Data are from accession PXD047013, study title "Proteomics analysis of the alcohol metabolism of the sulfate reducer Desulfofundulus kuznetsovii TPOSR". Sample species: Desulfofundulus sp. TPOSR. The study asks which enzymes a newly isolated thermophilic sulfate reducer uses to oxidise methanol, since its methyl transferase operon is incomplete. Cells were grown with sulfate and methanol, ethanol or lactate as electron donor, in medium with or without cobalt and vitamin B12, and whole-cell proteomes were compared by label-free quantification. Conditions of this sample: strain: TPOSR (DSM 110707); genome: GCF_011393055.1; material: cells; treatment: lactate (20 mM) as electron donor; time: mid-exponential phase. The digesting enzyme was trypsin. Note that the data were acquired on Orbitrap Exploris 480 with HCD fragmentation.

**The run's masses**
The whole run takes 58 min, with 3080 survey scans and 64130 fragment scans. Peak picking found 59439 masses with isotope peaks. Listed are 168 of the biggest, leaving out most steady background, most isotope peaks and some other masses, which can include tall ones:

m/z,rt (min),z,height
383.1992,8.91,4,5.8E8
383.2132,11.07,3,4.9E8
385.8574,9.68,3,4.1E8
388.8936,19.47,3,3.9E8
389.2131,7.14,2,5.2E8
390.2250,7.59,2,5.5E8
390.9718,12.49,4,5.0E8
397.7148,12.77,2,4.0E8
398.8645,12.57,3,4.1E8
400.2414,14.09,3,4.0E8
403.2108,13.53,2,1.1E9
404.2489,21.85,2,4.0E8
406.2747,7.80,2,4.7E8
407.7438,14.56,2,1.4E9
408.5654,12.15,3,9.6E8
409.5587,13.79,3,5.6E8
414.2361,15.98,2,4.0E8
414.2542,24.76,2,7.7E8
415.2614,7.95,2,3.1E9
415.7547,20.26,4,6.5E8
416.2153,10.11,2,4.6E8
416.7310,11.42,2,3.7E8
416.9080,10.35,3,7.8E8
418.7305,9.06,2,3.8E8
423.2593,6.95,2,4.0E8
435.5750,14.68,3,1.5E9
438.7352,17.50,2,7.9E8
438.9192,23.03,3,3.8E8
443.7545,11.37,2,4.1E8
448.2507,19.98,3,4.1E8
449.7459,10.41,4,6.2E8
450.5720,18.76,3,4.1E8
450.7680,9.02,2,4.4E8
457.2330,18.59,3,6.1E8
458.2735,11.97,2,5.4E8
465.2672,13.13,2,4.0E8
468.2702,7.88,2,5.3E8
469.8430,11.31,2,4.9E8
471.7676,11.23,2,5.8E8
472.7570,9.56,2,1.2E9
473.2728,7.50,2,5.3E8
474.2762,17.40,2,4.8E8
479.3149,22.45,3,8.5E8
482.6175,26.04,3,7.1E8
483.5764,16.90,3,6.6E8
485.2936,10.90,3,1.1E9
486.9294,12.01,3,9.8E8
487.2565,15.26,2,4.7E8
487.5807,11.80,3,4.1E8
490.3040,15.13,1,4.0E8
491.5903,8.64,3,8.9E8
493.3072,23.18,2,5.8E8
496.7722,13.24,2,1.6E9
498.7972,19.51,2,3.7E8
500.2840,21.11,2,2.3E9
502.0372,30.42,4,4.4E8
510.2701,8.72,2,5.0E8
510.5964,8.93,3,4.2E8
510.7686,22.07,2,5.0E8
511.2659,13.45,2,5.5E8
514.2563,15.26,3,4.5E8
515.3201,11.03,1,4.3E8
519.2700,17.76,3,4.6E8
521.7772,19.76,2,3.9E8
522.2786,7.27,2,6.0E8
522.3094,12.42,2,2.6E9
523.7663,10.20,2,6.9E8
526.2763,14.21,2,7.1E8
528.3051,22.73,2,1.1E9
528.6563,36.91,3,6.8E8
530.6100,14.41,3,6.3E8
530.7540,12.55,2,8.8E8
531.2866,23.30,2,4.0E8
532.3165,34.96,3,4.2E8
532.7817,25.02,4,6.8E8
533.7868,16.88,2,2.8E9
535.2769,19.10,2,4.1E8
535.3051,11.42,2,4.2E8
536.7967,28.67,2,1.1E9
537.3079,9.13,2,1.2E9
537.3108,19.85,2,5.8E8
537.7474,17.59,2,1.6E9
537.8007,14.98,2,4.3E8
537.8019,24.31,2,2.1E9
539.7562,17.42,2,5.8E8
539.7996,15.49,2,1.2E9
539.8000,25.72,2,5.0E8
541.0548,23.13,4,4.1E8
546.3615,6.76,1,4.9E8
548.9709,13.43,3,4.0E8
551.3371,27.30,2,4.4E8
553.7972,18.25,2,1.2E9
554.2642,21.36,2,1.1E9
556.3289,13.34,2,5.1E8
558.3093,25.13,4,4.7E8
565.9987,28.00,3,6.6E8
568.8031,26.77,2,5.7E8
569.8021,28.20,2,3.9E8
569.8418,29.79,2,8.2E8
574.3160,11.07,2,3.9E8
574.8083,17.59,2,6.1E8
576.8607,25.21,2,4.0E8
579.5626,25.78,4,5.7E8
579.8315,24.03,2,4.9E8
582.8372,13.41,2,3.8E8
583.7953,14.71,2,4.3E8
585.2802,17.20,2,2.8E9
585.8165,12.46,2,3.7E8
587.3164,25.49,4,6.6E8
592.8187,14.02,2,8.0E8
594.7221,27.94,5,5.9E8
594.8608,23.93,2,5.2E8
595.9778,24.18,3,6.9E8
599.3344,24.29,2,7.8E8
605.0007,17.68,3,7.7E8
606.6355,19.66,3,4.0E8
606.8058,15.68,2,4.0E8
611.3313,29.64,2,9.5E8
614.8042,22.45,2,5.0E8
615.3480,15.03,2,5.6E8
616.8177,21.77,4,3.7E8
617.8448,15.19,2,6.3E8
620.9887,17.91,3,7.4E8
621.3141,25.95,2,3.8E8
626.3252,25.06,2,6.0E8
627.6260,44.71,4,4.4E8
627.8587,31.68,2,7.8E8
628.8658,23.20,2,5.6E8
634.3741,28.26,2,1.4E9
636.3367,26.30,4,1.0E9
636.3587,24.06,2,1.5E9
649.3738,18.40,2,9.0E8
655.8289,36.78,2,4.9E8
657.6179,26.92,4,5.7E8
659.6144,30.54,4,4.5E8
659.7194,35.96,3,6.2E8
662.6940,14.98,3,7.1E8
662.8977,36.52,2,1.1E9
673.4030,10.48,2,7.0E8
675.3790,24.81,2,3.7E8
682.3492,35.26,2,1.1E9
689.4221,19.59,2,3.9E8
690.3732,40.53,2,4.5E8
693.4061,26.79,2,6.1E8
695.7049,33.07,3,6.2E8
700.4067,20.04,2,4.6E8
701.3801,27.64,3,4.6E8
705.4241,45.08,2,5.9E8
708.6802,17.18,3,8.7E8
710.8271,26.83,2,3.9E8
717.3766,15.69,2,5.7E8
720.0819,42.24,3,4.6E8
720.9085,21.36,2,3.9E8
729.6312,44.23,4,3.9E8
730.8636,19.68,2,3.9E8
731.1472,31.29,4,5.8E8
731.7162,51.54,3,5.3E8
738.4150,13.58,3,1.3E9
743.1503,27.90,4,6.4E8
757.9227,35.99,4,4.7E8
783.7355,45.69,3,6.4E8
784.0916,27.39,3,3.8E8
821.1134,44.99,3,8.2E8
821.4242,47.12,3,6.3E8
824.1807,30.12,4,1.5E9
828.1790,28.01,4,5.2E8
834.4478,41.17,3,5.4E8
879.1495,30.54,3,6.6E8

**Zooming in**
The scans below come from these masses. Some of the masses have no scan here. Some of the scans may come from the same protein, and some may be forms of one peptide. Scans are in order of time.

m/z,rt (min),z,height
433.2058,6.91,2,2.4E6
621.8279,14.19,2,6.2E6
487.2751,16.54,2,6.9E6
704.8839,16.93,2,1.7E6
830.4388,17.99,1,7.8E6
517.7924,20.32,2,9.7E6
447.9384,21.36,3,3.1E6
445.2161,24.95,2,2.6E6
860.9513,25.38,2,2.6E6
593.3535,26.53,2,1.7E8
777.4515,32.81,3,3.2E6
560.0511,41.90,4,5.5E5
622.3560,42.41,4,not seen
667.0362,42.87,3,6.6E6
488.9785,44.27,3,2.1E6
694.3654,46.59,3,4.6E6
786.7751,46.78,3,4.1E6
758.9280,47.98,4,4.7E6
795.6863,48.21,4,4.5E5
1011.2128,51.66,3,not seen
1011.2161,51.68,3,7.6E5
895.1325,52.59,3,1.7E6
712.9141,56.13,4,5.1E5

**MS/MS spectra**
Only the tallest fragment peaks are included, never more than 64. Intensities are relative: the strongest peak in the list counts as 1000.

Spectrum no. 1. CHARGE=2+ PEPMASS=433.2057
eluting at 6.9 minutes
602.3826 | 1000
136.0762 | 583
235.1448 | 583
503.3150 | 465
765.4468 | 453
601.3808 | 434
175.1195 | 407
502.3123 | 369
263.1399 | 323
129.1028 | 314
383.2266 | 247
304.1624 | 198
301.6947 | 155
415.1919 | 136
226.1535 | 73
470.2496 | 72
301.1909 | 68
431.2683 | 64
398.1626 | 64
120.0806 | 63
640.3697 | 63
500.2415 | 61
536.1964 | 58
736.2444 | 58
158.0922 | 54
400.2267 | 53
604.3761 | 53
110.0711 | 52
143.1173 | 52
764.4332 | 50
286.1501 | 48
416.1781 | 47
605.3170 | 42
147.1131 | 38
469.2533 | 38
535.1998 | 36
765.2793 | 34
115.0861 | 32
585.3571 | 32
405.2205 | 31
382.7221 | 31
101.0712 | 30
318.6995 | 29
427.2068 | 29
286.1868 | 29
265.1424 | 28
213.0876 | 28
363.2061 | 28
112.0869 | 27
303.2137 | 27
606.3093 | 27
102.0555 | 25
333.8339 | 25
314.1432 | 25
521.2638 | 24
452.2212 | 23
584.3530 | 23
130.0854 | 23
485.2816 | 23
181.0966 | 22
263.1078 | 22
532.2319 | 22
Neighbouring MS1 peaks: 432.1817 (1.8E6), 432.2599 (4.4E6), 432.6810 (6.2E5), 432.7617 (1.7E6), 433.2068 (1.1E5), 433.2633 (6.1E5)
Ion assignments: none
Assignment: unassigned

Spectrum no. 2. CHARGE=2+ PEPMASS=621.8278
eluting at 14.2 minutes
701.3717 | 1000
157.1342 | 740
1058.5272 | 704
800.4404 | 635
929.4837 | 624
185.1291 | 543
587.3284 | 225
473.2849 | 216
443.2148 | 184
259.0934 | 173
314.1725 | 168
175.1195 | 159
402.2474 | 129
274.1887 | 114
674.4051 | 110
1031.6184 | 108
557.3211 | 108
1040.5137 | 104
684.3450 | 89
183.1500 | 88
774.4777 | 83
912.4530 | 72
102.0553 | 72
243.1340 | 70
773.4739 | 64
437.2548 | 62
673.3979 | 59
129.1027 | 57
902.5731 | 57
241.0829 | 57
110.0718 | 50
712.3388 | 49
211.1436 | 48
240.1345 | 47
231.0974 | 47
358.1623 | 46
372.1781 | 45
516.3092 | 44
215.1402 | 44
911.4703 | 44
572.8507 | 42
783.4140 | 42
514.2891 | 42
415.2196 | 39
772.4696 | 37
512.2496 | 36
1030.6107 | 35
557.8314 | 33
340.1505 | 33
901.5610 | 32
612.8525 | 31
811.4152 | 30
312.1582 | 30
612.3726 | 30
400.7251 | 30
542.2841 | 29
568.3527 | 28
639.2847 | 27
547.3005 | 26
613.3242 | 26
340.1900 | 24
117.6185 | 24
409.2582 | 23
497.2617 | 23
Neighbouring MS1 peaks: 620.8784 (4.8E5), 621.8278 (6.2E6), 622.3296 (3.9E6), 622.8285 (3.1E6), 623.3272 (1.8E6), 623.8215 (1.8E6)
Ion assignments:
175.1195 → y1 +R
274.1887 → y2 +V
402.2474 → y3 +Q
473.2849 → y4 +A
587.3284 → y5 +N
701.3717 → y6 +N
800.4404 → y7 +V
400.7251 → y7^2
929.4837 → y8 +E
1058.5272 → y9 +E
185.1291 → b2 +AL
314.1725 → b3 +E
443.2148 → b4 +E
542.2841 → b5 +V
684.3450 → y6-17
783.4140 → y7-17
911.4703 → y8-18
912.4530 → y8-17
1040.5137 → y9-18
157.1342 → a2
415.2196 → a4
514.2891 → a5
215.1402 → int(LE-28)
231.0974 → int(EE-28)
241.0829 → int(EE-18)
243.1340 → int(LE)
259.0934 → int(EE)
340.1505 → int(EEV-18)
358.1623 → int(EEV)
372.1781 → int(LEE)
102.0553 → Imm-E
Assignment: ALEEVNNAQVR
Probability correct: 99%

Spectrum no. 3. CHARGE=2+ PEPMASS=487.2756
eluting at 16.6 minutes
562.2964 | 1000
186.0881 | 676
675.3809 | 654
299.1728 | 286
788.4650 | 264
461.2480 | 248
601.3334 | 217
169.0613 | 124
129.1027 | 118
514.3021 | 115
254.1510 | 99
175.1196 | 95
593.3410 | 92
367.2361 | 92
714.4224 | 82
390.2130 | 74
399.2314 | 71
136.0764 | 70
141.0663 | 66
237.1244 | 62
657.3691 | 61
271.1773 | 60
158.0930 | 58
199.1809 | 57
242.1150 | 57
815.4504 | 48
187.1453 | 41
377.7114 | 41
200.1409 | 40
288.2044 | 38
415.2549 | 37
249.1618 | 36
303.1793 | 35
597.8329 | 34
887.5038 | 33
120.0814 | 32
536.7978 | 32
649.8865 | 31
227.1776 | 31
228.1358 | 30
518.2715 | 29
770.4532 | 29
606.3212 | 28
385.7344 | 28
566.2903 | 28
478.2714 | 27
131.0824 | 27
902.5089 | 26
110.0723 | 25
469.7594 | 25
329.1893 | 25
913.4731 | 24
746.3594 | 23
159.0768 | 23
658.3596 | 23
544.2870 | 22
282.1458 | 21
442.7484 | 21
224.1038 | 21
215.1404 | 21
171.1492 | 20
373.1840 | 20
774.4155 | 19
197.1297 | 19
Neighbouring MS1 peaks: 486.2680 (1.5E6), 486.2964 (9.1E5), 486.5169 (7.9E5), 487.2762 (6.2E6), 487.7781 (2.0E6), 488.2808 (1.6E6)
Ion assignments:
175.1196 → y1 +R
303.1793 → y3 +GA
390.2130 → y4 +S
461.2480 → y5 +A
562.2964 → y6 +T
675.3809 → y7 +L
788.4650 → y8 +L
902.5089 → y9 +N
186.0881 → b2 +AN
299.1728 → b3 +L
373.1840 → y4-17
544.2870 → y6-18
657.3691 → y7-18
658.3596 → y7-17
329.1893 → y7-18^2
770.4532 → y8-18
385.7344 → y8-18^2
442.7484 → y9-18^2
169.0613 → b2-17
282.1458 → b3-17
158.0930 → a2
271.1773 → a3
478.2714 → precursor-18^2
131.0824 → int(AS-28)
141.0663 → int(AS-18)
159.0768 → int(AS)
187.1453 → int(LT-28)
197.1297 → int(LT-18)
199.1809 → int(LL-28)
200.1409 → int(NL-28)
215.1404 → int(LT)
227.1776 → int(LL)
228.1358 → int(NL)
Assignment: ANLLTASGAR
Probability correct: 80%
Other candidates: ANLITASGAR (prob. 20%)
These differ only by I and L, which have the same mass.

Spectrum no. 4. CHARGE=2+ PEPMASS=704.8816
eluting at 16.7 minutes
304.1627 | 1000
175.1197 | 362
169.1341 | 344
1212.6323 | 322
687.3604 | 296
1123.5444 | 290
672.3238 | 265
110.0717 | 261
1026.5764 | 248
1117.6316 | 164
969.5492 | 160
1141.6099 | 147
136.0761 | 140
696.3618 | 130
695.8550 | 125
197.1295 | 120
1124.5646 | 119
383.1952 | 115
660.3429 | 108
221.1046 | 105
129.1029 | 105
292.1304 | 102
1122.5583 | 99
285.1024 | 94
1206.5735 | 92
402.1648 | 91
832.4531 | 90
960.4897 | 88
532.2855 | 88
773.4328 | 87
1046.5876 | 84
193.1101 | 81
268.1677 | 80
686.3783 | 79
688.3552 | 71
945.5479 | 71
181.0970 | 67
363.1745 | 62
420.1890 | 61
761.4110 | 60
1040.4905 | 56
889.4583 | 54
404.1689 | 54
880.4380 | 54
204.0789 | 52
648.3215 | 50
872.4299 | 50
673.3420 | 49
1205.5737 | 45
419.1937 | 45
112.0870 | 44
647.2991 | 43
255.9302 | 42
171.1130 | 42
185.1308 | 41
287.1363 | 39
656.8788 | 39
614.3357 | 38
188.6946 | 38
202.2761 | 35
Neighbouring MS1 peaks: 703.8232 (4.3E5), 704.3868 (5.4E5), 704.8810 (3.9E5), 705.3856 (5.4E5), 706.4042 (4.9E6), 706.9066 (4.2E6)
Ion assignments:
175.1197 → y1 +R
648.3215 → y5
832.4531 → y7 +AL
945.5479 → y8 +I
1046.5876 → y9 +T
1117.6316 → y10 +A
292.1304 → b2 +YQ
761.4110 → b7
614.3357 → y11-18^2
696.3618 → precursor-17^2
112.0870 → Imm-R-17
136.0761 → Imm-Y
Assignment: YQATIALEKTDR
Probability correct: 99%

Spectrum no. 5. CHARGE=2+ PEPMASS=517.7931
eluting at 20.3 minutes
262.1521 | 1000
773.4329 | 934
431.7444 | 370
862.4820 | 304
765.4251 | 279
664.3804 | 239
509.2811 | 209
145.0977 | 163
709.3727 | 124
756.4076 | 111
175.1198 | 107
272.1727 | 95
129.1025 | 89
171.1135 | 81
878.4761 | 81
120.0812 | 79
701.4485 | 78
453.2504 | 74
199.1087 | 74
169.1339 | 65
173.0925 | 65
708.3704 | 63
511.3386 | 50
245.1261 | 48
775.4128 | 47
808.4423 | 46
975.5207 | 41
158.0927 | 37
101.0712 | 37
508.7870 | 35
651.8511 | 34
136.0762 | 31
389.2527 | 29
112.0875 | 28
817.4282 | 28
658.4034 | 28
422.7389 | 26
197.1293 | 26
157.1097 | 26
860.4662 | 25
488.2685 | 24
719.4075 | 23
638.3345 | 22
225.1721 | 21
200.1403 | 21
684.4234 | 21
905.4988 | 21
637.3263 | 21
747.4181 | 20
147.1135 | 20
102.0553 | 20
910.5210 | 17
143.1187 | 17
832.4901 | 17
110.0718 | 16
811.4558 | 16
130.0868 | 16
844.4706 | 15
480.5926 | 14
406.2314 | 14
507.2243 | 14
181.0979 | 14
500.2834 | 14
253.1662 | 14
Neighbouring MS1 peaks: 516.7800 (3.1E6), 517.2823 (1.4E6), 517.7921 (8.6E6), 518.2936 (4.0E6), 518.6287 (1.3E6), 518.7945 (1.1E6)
Ion assignments:
175.1198 → y1 +R
262.1521 → y2 +S
708.3704 → y6
878.4761 → y8 +LG
511.3386 → b5
658.4034 → b6 +F
773.4329 → b7 +D
860.4662 → b8 +S
157.1097 → y1-18
158.0927 → y1-17
245.1261 → y2-17
507.2243 → y4-17
253.1662 → b2-17
756.4076 → b7-17
508.7870 → precursor-18^2
509.2811 → precursor-17^2
143.1187 → int(LG-28)
171.1135 → int(LG)
112.0875 → Imm-R-17
120.0812 → Imm-F
Assignment: RLGAIFDSR
Probability correct: 99%

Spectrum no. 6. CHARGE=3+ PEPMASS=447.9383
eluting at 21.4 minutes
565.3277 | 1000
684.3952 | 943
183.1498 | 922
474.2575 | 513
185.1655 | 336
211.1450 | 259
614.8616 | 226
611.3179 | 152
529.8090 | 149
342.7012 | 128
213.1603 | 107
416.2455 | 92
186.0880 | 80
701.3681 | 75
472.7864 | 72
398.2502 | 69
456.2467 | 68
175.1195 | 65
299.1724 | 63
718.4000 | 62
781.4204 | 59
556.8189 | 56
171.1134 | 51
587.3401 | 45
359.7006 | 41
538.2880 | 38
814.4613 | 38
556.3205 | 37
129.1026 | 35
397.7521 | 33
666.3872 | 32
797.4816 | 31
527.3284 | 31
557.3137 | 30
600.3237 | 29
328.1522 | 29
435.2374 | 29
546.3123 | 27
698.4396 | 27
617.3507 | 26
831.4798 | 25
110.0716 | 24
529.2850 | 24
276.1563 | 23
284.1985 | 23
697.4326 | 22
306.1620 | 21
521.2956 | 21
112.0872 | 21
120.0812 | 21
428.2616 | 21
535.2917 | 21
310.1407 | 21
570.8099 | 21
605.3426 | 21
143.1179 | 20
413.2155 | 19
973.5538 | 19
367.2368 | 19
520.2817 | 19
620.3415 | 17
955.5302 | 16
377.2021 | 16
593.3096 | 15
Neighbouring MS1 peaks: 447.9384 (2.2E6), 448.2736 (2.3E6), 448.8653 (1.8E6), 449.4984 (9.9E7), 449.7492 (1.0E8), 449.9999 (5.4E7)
Ion assignments:
175.1195 → y1 +R
546.3123 → y5
617.3507 → y6 +A
718.4000 → y7 +T
359.7006 → y7^2
831.4798 → y8 +L
416.2455 → y8^2
472.7864 → y9^2 +L
529.8090 → y10^2 +N
565.3277 → y11^2 +A
614.8616 → y12^2 +V
213.1603 → b2 +LV
284.1985 → b3 +A
529.2850 → y5-17
600.3237 → y6-17
701.3681 → y7-17
814.4613 → y8-17
521.2956 → y10-17^2
556.3205 → y11-18^2
556.8189 → y11-17^2
185.1655 → a2
299.1724 → int(ANL)
112.0872 → Imm-R-17
Assignment: LVANLLTASGARR
Probability correct: 70%
Other candidates: LVANLITASGARR (prob. 25%)
These differ only by I and L, which have the same mass.

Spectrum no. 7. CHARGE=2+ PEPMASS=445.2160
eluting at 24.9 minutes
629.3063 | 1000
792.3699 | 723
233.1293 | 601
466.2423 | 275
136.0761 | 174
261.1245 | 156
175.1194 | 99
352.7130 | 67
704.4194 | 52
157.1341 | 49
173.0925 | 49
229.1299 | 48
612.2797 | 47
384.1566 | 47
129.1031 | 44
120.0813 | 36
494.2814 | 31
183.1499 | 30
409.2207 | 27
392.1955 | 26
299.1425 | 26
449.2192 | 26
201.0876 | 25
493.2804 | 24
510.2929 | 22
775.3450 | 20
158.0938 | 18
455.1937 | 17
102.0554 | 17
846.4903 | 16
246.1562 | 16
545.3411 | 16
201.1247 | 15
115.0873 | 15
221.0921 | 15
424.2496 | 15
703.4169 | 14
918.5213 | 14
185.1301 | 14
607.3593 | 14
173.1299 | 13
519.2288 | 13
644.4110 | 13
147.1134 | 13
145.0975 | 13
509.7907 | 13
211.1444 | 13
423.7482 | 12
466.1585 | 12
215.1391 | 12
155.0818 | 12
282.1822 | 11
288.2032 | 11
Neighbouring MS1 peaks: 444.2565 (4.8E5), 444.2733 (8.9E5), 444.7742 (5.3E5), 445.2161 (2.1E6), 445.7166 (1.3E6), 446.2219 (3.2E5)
Ion assignments:
175.1194 → y1 +R
246.1562 → y2 +A
409.2207 → y3 +Y
466.2423 → y4 +G
629.3063 → y5 +Y
792.3699 → y6 +Y
261.1245 → b2 +PY
158.0938 → y1-17
229.1299 → y2-17
392.1955 → y3-17
449.2192 → y4-17
612.2797 → y5-17
775.3450 → y6-17
233.1293 → a2
221.0921 → int(YG)
384.1566 → int(YYG)
455.1937 → int(YGYA)
136.0761 → Imm-Y
Assignment: PYYGYAR
Probability correct: 99%

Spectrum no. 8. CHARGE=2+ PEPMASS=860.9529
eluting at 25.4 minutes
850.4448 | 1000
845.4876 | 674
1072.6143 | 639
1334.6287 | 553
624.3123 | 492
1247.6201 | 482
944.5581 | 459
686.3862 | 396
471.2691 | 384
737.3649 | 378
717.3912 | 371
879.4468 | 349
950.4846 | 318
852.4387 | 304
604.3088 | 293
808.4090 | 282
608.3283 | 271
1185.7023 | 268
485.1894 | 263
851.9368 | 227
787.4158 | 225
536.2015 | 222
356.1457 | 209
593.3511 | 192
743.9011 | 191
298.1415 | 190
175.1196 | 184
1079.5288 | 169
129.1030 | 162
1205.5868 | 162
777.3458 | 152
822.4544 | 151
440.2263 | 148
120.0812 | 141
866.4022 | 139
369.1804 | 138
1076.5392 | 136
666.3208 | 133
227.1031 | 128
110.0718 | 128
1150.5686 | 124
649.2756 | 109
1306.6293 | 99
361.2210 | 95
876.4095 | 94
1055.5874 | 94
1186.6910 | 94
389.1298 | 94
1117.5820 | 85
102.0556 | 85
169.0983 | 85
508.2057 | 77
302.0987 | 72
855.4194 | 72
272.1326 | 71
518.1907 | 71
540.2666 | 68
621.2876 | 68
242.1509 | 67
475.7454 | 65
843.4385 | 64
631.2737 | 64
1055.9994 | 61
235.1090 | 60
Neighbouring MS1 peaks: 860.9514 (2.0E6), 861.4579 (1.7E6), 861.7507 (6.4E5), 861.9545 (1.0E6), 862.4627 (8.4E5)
Ion assignments:
175.1196 → y1 +R
361.2210 → y3 +SV
604.3088 → y5 +NE
717.3912 → y6 +I
845.4876 → y7 +K
944.5581 → y8 +V
1072.6143 → y9 +Q
1185.7023 → y10 +I
593.3511 → y10^2
686.3862 → y12^2 +GE
743.9011 → y13^2 +D
787.4158 → y14^2 +S
235.1090 → b2 +FS
536.2015 → b5 +DGE
777.3458 → b7 +IQ
876.4095 → b8 +V
1055.5874 → y9-17
518.1907 → b5-18
631.2737 → b6-18
508.2057 → a5
852.4387 → precursor-17^2
242.1509 → int(IQ)
302.0987 → int(DGE)
389.1298 → int(SDGE)
102.0556 → Imm-E
120.0812 → Imm-F
Assignment: FSDGEIQVKINESVR
Probability correct: 99%

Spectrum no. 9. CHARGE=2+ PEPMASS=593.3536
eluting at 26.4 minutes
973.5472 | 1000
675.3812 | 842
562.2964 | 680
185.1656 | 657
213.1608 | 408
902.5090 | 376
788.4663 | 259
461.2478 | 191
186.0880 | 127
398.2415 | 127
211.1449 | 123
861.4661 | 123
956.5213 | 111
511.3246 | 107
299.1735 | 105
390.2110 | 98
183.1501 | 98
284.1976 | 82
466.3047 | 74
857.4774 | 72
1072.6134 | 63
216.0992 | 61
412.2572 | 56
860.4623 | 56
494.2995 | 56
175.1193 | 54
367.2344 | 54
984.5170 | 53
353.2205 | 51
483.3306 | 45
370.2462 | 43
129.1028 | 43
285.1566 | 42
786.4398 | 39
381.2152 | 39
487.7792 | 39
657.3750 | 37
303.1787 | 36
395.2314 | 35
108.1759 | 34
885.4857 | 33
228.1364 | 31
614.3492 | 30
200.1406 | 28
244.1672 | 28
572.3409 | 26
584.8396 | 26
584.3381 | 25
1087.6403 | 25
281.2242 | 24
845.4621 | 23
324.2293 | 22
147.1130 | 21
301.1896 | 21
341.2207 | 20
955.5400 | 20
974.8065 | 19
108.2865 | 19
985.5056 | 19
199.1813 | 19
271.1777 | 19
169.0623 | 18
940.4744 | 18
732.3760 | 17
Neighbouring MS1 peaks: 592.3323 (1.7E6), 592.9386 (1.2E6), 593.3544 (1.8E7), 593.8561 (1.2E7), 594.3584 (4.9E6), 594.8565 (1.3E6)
Ion assignments:
175.1193 → y1 +R
303.1787 → y3 +GA
390.2110 → y4 +S
461.2478 → y5 +A
562.2964 → y6 +T
675.3812 → y7 +L
788.4663 → y8 +L
902.5090 → y9 +N
973.5472 → y10 +A
1072.6134 → y11 +V
213.1608 → b2 +LV
284.1976 → b3 +A
398.2415 → b4 +N
511.3246 → b5 +L
657.3750 → y7-18
885.4857 → y9-17
955.5400 → y10-18
956.5213 → y10-17
381.2152 → b4-17
494.2995 → b5-17
185.1656 → a2
370.2462 → a4
483.3306 → a5
584.8396 → precursor-17^2
186.0880 → int(AN)
200.1406 → int(NL-28)
216.0992 → int(ASG)
228.1364 → int(NL)
285.1566 → int(VAN)
299.1735 → int(ANL)
341.2207 → int(NLL)
412.2572 → int(ANLL)
Assignment: LVANLLTASGAR
Probability correct: 70%
Other candidates: LVANLITASGAR (prob. 25%)
These differ only by I and L, which have the same mass.

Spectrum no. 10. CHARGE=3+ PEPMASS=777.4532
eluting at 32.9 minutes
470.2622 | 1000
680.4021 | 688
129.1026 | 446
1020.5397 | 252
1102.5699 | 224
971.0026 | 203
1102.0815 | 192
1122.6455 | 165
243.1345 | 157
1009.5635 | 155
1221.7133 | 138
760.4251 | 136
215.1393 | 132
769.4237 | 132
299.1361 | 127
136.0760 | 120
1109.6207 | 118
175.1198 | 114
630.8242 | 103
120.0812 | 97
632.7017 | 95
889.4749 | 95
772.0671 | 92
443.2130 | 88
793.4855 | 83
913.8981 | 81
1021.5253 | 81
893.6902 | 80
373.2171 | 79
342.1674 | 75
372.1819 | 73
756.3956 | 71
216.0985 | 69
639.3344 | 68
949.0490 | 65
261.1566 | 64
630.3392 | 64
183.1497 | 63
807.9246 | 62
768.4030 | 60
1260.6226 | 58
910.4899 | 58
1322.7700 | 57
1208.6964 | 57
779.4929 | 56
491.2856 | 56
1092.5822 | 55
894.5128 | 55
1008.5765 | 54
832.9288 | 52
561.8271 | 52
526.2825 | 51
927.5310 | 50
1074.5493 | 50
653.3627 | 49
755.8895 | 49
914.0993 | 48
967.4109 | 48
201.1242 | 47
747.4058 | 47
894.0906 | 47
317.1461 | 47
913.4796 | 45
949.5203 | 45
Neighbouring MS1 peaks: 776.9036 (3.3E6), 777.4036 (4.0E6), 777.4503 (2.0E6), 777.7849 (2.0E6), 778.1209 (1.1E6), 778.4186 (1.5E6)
Ion assignments:
470.2622 → y4
680.4021 → y6 +PI
793.4855 → y7 +I
1008.5765 → y9 +NT
1109.6207 → y10 +T
1208.6964 → y11 +V
243.1345 → b2 +LQ(deam)
372.1819 → b3 +E
443.2130 → b4 +A
653.3627 → b6 +PI
910.4899 → b8 +KE
1009.5635 → b9 +V
1122.6455 → b10 +L
561.8271 → b10^2
1221.7133 → b11 +V
1322.7700 → b12 +T
769.4237 → b14^2 +NT
129.1026 → y1-18
1092.5822 → y10-17
760.4251 → b14-18^2
215.1393 → a2
201.1242 → int(VT)
216.0985 → int(TN)
299.1361 → int(TNT-18)
317.1461 → int(TNT)
Assignment: LQ(deam)EAPIKEVLVTNTIPIPPEK
Probability correct: 98%

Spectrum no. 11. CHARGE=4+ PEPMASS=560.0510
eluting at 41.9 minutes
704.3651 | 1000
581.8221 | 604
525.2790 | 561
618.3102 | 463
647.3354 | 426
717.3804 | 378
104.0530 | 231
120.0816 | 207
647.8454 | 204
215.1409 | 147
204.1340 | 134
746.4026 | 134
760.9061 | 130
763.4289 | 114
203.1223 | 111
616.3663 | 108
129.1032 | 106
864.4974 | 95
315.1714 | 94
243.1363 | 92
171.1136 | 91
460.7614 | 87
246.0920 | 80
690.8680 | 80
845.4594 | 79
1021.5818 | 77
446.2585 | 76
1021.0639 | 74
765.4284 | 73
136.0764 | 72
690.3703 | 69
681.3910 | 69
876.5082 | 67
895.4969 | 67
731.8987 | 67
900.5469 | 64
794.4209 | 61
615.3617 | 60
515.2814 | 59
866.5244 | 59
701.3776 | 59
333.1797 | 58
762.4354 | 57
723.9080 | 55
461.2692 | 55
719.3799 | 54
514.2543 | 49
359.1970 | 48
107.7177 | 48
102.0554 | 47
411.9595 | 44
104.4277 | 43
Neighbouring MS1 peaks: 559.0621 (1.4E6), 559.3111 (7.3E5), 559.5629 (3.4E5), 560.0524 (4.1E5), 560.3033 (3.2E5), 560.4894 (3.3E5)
Ion assignments:
204.1340 → y2 +GK
333.1797 → y3 +E
446.2585 → y4 +I
618.3102 → y6 +GD
717.3804 → y7 +V
359.1970 → y7^2
460.7614 → b8^2
525.2790 → b9^2 +E
581.8221 → b10^2 +I
647.3354 → b11^2 +M
704.3651 → b12^2 +N
760.9061 → b13^2 +I
129.1032 → y1-18
315.1714 → y3-18
746.4026 → precursor^3
171.1136 → int(VA)
215.1409 → int(EI-28)
243.1363 → int(EI)
246.0920 → int(MN)
102.0554 → Imm-E
104.0530 → Imm-M
Assignment: RRPEPNVAEIMNIVGDIEGK
Probability correct: 99%

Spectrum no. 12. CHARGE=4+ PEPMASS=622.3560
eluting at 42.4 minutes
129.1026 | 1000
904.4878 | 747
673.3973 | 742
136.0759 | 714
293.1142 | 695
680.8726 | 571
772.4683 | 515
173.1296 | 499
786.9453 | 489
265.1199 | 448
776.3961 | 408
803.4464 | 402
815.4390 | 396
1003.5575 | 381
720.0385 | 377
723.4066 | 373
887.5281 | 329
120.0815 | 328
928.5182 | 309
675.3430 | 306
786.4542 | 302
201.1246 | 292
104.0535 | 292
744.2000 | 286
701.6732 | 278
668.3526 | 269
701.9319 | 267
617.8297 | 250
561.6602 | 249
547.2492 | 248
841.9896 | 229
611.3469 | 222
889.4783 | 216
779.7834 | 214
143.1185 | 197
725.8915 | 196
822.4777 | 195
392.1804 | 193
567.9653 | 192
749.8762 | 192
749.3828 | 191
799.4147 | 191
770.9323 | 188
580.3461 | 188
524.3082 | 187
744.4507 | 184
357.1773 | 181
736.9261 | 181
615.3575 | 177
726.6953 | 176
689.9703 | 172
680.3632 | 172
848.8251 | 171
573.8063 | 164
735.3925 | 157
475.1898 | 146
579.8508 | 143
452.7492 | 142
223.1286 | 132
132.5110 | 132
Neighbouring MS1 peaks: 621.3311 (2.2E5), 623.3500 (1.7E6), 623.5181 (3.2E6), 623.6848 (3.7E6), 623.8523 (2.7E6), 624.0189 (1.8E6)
Ion assignments:
887.5281 → y9
579.8508 → y12^2 +GTI
615.3575 → y13^2 +A
723.4066 → y15^2 +DT
815.4390 → b7
928.5182 → b8 +I
129.1026 → y1-18
770.9323 → y16-18^2
735.3925 → b14-17^2
104.0535 → Imm-M
Assignment: KVIMIDDIIDTAGTITQGAAALKK
Probability correct: 90%

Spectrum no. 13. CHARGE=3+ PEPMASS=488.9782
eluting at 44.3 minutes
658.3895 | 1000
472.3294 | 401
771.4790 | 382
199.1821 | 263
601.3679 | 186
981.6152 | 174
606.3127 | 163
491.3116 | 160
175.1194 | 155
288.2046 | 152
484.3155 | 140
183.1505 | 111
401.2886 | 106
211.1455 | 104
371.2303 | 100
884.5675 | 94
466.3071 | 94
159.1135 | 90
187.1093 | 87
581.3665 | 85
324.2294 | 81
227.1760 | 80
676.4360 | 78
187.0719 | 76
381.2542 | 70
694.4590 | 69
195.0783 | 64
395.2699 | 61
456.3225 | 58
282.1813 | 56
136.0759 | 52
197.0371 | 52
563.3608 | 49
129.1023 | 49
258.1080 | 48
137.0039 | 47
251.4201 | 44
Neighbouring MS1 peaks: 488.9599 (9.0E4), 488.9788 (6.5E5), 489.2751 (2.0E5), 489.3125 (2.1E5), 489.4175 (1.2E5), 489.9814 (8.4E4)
Ion assignments:
175.1194 → y1 +R
288.2046 → y2 +I
401.2886 → y3 +I
472.3294 → y4 +A
601.3679 → y5 +E
658.3895 → y6 +G
771.4790 → y7 +L
884.5675 → y8 +L
981.6152 → y9 +P
491.3116 → y9^2
227.1760 → b2 +IL
484.3155 → b5 +SVA
581.3665 → b6 +P
694.4590 → b7 +L
395.2699 → b4-18
466.3071 → b5-18
563.3608 → b6-18
676.4360 → b7-18
199.1821 → a2
456.3225 → a5
159.1135 → int(SV-28)
183.1505 → int(PL-28)
187.0719 → int(GE)
187.1093 → int(SV)
211.1455 → int(PL)
258.1080 → int(GEA)
282.1813 → int(APL)
324.2294 → int(PLL)
371.2303 → int(LSVA)
381.2542 → int(VAPL)
Assignment: ILSVAPLLGEAIIR
Probability correct: 99%

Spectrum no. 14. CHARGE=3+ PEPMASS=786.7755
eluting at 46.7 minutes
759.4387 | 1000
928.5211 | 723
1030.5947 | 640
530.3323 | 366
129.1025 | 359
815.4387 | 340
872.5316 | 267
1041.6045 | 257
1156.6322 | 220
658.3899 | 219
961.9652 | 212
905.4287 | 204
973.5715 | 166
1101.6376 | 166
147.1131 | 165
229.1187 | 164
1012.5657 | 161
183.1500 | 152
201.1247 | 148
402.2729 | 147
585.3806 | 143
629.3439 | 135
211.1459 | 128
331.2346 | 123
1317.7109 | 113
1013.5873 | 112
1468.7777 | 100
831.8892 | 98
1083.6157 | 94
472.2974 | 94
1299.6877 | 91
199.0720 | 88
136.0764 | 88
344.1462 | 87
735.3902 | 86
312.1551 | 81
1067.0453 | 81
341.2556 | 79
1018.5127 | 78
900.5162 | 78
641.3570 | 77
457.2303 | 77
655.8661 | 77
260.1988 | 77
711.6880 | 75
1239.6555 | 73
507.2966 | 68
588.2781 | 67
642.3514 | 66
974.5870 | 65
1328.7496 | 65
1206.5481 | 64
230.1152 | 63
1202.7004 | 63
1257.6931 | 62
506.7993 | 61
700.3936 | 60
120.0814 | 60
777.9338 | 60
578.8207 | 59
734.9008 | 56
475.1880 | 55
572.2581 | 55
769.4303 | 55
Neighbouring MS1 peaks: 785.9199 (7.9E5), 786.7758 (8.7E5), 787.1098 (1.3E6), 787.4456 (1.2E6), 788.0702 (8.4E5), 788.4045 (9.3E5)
Compared with scan 12, the neutral mass is about 128.09 Da lighter. The peaks in common include that scan's b7 and b8. Moved by the same mass: that scan's y9 to 759.4387 (y8 here).
Ion assignments:
147.1131 → y1 +K
260.1988 → y2 +L
331.2346 → y3 +A
402.2729 → y4 +A
530.3323 → y6 +GA
658.3899 → y7 +Q
759.4387 → y8 +T
872.5316 → y9 +I
973.5715 → y10 +T
1030.5947 → y11 +G
1101.6376 → y12 +A
1317.7109 → y14 +DT
341.2556 → b3 +KVI
472.2974 → b4 +M
585.3806 → b5 +I
815.4387 → b7 +DD
928.5211 → b8 +I
1041.6045 → b9 +I
1156.6322 → b10 +D
578.8207 → b10^2
1257.6931 → b11 +T
629.3439 → b11^2
129.1025 → y1-18
506.7993 → y11-18^2
1083.6157 → y12-18
1299.6877 → y14-18
211.1459 → b2-17
1468.7777 → b14-18
735.3902 → b14-17^2
201.1247 → int(ID-28)
229.1187 → int(ID)
230.1152 → int(TQ)
344.1462 → int(IDD)
457.2303 → int(IDDI)
475.1880 → int(MIDD)
507.2966 → y11-18^2 13C
Assignment: KVIMIDDIIDTAGTITQGAAALK
Probability correct: 99%

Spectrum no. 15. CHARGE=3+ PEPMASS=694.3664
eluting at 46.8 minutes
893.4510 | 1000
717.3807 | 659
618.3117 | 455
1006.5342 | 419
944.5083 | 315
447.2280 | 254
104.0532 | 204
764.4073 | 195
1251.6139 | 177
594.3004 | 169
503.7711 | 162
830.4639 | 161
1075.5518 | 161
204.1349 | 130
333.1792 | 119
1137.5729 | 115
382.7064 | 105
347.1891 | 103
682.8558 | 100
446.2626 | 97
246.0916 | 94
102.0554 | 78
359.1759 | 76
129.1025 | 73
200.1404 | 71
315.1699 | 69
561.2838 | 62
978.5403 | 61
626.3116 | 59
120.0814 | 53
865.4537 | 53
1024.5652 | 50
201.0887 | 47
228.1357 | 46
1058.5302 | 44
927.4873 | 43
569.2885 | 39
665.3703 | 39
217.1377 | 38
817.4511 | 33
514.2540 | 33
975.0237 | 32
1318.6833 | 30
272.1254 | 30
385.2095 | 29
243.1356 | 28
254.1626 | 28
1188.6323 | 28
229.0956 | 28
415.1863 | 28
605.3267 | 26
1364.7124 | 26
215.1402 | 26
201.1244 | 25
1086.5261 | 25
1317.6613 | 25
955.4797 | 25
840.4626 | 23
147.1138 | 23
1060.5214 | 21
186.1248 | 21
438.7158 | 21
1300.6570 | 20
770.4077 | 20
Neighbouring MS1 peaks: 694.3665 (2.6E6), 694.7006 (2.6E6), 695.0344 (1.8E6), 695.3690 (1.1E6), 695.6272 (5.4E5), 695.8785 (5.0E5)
Relative to scan 11, this peptide measures about 156.10 Da lighter. Recurring here: that scan's y2, y3, y4, y6 and y7. Moved by the same mass, divided by the ion's charge: that scan's b8^2 to 382.7064 (b7^2 here), b9^2 to 447.2280 (b8^2 here), b10^2 to 503.7711 (b9^2 here), b11^2 to 569.2885 (b10^2 here), b12^2 to 626.3116 (b11^2 here).
Ion assignments:
147.1138 → y1 +K
204.1349 → y2 +G
333.1792 → y3 +E
446.2626 → y4 +I
561.2838 → y5 +D
618.3117 → y6 +G
717.3807 → y7 +V
830.4639 → y8 +I
944.5083 → y9 +N
1075.5518 → y10 +M
1188.6323 → y11 +I
254.1626 → b2 +RP
594.3004 → b5 +EPN
347.1891 → b6^2 +V
764.4073 → b7 +A
382.7064 → b7^2
893.4510 → b8 +E
447.2280 → b8^2
1006.5342 → b9 +I
503.7711 → b9^2
1137.5729 → b10 +M
569.2885 → b10^2
1251.6139 → b11 +N
626.3116 → b11^2
1364.7124 → b12 +I
682.8558 → b12^2
129.1025 → y1-18
186.1248 → y2-18
315.1699 → y3-18
927.4873 → y9-17
1058.5302 → y10-17
1300.6570 → y12-17
438.7158 → b8-17^2
865.4537 → a8
978.5403 → a9
200.1404 → int(NI-28)
201.0887 → int(AE)
215.1402 → int(EI-28)
228.1357 → int(NI)
243.1356 → int(EI)
246.0916 → int(MN)
272.1254 → int(VGD)
359.1759 → int(IMN)
385.2095 → int(IVGD)
415.1863 → int(GDIE)
102.0554 → Imm-E
104.0532 → Imm-M
Assignment: RPEPNVAEIMNIVGDIEGK
Probability correct: 99%

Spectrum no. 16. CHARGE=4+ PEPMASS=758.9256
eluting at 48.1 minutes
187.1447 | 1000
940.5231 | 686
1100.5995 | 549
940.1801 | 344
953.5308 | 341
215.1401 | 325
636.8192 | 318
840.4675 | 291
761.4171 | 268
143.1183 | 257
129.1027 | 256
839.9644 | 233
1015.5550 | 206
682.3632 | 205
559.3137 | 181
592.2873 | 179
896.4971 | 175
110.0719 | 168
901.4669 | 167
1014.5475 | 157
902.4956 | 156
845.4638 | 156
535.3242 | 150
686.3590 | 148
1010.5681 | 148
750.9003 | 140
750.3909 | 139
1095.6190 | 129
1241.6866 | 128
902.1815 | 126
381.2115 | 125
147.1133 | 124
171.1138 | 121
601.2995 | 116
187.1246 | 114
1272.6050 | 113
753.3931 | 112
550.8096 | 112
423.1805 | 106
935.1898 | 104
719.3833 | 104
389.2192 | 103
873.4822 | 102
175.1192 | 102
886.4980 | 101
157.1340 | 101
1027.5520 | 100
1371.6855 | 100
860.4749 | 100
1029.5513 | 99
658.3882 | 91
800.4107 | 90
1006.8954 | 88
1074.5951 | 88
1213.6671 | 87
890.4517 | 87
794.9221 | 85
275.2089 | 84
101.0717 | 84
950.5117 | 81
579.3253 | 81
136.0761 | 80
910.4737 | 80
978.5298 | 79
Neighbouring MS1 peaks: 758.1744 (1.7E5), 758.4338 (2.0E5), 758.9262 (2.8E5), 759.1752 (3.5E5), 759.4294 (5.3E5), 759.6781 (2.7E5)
Ion assignments: none
Assignment: not identified

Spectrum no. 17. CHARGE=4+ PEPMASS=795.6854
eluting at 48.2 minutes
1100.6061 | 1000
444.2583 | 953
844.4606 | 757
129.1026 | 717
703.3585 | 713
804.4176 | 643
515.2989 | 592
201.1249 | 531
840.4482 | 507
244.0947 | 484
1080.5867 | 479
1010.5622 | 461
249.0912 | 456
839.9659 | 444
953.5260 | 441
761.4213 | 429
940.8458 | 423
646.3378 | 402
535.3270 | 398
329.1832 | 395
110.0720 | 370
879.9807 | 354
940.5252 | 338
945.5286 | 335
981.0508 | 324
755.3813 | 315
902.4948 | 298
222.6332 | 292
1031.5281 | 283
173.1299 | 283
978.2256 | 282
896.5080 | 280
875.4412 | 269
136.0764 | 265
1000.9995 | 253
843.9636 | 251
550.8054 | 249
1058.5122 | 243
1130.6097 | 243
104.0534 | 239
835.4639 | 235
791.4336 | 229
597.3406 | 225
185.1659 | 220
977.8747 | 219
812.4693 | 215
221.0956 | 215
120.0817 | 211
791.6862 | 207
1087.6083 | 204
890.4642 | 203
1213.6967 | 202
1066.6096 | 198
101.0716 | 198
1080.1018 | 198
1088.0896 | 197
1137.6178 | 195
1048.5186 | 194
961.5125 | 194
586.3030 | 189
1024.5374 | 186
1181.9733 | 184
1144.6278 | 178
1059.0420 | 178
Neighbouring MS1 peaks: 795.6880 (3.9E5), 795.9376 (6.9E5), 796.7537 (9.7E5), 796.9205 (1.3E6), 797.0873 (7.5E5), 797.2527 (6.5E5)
Ion assignments: none
Assignment: unknown

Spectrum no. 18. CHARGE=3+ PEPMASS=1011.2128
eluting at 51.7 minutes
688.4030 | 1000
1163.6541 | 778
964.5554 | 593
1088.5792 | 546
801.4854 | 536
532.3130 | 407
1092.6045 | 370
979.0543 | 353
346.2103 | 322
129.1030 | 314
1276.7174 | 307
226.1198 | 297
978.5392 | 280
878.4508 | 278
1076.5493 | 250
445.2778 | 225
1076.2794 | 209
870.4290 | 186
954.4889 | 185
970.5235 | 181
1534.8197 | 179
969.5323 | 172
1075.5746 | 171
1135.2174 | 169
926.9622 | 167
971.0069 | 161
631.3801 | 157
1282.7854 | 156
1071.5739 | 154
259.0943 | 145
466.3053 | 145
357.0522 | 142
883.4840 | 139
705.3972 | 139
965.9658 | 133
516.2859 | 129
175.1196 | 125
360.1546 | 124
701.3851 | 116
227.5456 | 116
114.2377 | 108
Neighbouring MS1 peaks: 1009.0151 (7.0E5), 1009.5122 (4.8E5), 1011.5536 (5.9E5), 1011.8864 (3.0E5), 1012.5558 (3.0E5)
Ion assignments:
346.2103 → y4
445.2778 → y5 +V
532.3130 → y6 +S
688.4030 → y8 +GV
801.4854 → y9 +L
964.5554 → y10 +Y
1092.6045 → y11 +Q
1163.6541 → y12 +A
1276.7174 → y13 +I
1534.8197 → y15 +EE
631.3801 → b5
1088.5792 → b10
878.4508 → b16^2
970.5235 → b18^2 +IA
129.1030 → y1-18
1075.5746 → y11-17
466.3053 → b4-18
1071.5739 → b10-17
226.1198 → int(PQ)
259.0943 → int(EE)
Assignment: ELKIFTGNANPQLAEEIAQYLGVSVGAAK
Probability correct: 90%

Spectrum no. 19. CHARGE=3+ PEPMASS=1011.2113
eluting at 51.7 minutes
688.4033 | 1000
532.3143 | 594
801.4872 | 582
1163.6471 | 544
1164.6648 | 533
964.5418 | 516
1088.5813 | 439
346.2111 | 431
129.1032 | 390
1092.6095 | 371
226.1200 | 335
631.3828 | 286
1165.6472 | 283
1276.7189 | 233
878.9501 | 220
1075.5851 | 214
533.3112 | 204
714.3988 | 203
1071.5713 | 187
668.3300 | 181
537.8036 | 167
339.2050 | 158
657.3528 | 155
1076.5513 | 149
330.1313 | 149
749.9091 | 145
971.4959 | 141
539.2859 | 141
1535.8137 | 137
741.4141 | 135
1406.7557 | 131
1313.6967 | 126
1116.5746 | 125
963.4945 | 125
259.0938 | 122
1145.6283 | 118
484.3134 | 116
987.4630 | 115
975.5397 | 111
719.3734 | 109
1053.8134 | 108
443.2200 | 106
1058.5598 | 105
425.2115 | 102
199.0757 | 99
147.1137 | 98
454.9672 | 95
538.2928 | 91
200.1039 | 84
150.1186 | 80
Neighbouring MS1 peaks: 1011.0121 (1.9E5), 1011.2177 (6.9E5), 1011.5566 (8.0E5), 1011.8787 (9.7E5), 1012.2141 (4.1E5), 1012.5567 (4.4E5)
Same precursor as scan 18 and at about the same time. Shared peaks include that scan's y4, y6, y8, y9, y10, y11, y12 and y13.
Ion assignments:
147.1137 → y1 +K
346.2111 → y4 +GAA
532.3143 → y6 +SV
688.4033 → y8 +GV
801.4872 → y9 +L
964.5418 → y10 +Y
1092.6095 → y11 +Q
1163.6471 → y12 +A
1276.7189 → y13 +I
484.3134 → b4
631.3828 → b5 +F
1088.5813 → b10
1313.6967 → b12 +PQ
657.3528 → b12^2
129.1032 → y1-18
1075.5851 → y11-17
537.8036 → y11-18^2
538.2928 → y11-17^2
1145.6283 → y12-18
200.1039 → int(AQ)
226.1200 → int(PQ)
259.0938 → int(EE)
330.1313 → int(AEE)
339.2050 → int(PQL)
539.2859 → int(PQLAE)
668.3300 → int(PQLAEE)
Assignment: ELKIFTGNANPQLAEEIAQYLGVSVGAAK
Probability correct: 90%

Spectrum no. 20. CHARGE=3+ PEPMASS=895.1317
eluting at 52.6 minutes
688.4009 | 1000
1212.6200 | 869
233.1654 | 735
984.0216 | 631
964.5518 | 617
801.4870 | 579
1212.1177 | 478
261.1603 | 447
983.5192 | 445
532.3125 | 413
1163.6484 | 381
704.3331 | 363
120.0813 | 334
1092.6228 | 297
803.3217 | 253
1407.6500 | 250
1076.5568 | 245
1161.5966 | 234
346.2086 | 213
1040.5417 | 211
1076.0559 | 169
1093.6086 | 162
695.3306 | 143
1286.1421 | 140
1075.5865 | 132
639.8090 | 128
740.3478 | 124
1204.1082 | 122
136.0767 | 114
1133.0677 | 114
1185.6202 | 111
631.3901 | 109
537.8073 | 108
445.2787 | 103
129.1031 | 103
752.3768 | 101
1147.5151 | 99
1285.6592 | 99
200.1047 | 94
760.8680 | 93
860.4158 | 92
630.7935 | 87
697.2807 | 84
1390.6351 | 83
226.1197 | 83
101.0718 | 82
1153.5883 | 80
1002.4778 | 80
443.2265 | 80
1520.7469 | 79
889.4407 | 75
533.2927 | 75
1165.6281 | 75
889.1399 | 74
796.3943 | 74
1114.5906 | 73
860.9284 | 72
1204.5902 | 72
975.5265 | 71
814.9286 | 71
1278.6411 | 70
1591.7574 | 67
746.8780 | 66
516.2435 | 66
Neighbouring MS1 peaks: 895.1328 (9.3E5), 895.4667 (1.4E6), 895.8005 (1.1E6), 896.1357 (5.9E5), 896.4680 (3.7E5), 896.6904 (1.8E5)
Against scan 19, this peptide measures about 348.24 Da lighter. Recurring here: scan 19's y4, y6, y8, y9, y10, y11 and y12.
Ion assignments:
346.2086 → y4
445.2787 → y5 +V
532.3125 → y6 +S
688.4009 → y8 +GV
801.4870 → y9 +L
964.5518 → y10 +Y
1092.6228 → y11 +Q
1163.6484 → y12 +A
983.5192 → y19^2
1040.5417 → y20^2 +N
1076.0559 → y21^2 +A
1133.0677 → y22^2 +N
1161.5966 → y23^2 +G
1212.1177 → y24^2 +T
1285.6592 → y25^2 +F
261.1603 → b2 +IF
1407.6500 → b13
1520.7469 → b14 +I
1591.7574 → b15 +A
129.1031 → y1-18
1075.5865 → y11-17
537.8073 → y11-18^2
516.2435 → b5-17
1390.6351 → b13-17
233.1654 → a2
889.1399 → precursor-18^3
200.1047 → int(AQ)
226.1197 → int(PQ)
101.0718 → Imm-Q
120.0813 → Imm-F
136.0767 → Imm-Y
984.0216 → y19^2 13C
1076.5568 → y21^2 13C
1212.6200 → y24^2 13C
Assignment: IFTGNANPQLAEEIAQYLGVSVGAAK plus a sodium ion in place of a proton (+21.982 Da), site not determined
Probability correct: 90%

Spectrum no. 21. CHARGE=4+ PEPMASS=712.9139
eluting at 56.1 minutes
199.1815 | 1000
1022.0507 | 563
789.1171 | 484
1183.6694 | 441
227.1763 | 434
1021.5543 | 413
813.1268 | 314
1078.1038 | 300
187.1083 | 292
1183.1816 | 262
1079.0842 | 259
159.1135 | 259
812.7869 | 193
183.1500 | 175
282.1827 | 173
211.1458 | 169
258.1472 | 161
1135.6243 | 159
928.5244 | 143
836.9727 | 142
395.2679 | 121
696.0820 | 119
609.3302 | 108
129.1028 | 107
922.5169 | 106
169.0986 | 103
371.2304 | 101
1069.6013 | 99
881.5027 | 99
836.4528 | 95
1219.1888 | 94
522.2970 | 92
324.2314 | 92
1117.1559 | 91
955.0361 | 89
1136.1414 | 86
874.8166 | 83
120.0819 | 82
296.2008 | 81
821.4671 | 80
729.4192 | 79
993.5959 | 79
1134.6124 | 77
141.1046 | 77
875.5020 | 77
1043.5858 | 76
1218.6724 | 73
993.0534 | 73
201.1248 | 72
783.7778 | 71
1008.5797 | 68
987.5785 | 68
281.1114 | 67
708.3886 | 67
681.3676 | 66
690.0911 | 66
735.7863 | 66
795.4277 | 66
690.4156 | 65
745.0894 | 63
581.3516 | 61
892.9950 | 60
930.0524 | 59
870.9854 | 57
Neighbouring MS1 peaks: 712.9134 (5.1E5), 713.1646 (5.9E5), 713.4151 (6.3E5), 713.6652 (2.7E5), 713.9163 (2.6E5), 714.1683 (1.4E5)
Ion assignments:
281.1114 → y2 +FD
522.2970 → y4 +KL
609.3302 → y5 +S
708.3886 → y6 +V
795.4277 → y7 +S
836.4528 → y14^2
892.9950 → y15^2 +I
928.5244 → y16^2 +A
993.0534 → y17^2 +E
1021.5543 → y18^2 +G
681.3676 → y18^3
1078.1038 → y19^2 +L
1134.6124 → y20^2 +L
1183.1816 → y21^2 +P
789.1171 → y21^3
1218.6724 → y22^2 +A
812.7869 → y22^3
874.8166 → y24^3 +SV
227.1763 → b2 +IL
993.5959 → b10
296.2008 → b3-18
395.2679 → b4-18
1219.1888 → b23-18^2
199.1815 → a2
159.1135 → int(SV-28)
169.0986 → int(AP)
183.1500 → int(PL-28)
187.1083 → int(SV)
201.1248 → int(LS)
211.1458 → int(PL)
258.1472 → int(SVA)
282.1827 → int(APL)
324.2314 → int(PLL)
371.2304 → int(LSVA)
120.0819 → Imm-F
813.1268 → y22^3 13C
1022.0507 → y18^2 13C
Assignment: ILSVAPLLGEAIIRIHEDLSVSKLFD
Probability correct: 99%

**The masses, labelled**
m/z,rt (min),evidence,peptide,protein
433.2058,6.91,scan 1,unknown,-
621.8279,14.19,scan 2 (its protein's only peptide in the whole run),ALEEVNNAQVR,fliE (rests on one peptide)
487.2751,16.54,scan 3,ANLLTASGAR (I or L uncertain),prs
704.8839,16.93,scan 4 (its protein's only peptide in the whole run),YQATIALEKTDR,Uroporphyrinogen decarboxylase (A0A6N7IS02) (rests on one peptide)
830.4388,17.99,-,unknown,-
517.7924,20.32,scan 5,RLGAIFDSR,siroheme decarboxylase (A0A1M6L7D8)
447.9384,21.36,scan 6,LVANLLTASGARR (I or L uncertain),prs
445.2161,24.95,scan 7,PYYGYAR,prs
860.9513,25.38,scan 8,FSDGEIQVKINESVR,prs
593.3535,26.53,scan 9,LVANLLTASGAR (I or L uncertain),prs
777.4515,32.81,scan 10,LQ(deam)EAPIKEVLVTNTIPIPPEK,prs
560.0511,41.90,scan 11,RRPEPNVAEIMNIVGDIEGK,prs
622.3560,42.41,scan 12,KVIMIDDIIDTAGTITQGAAALKK,prs
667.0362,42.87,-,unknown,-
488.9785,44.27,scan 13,ILSVAPLLGEAIIR,prs
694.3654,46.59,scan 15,RPEPNVAEIMNIVGDIEGK,prs
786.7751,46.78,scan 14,KVIMIDDIIDTAGTITQGAAALK,prs
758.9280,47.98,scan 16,unknown,-
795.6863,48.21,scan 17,unknown,-
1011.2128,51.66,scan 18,ELKIFTGNANPQLAEEIAQYLGVSVGAAK,prs
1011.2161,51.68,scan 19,ELKIFTGNANPQLAEEIAQYLGVSVGAAK,prs
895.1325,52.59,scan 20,"IFTGNANPQLAEEIAQYLGVSVGAAK plus a sodium ion in place of a proton (+21.982 Da), site not determined",prs
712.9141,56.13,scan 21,ILSVAPLLGEAIIRIHEDLSVSKLFD,prs

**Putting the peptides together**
- Scans 3, 6, 7, 8, 9, 10, 11, 12, 13, 14, 15, 18, 19, 20 and 21: 14 peptides of Ribose-phosphate pyrophosphokinase (prs, A0A1M6CUL5, Desulfofundulus thermosubterraneus). These scans cover residues 27-55, 59-73, 114-120, 135-147, 217-260, 283-303 and 310-335 of its 335 residues.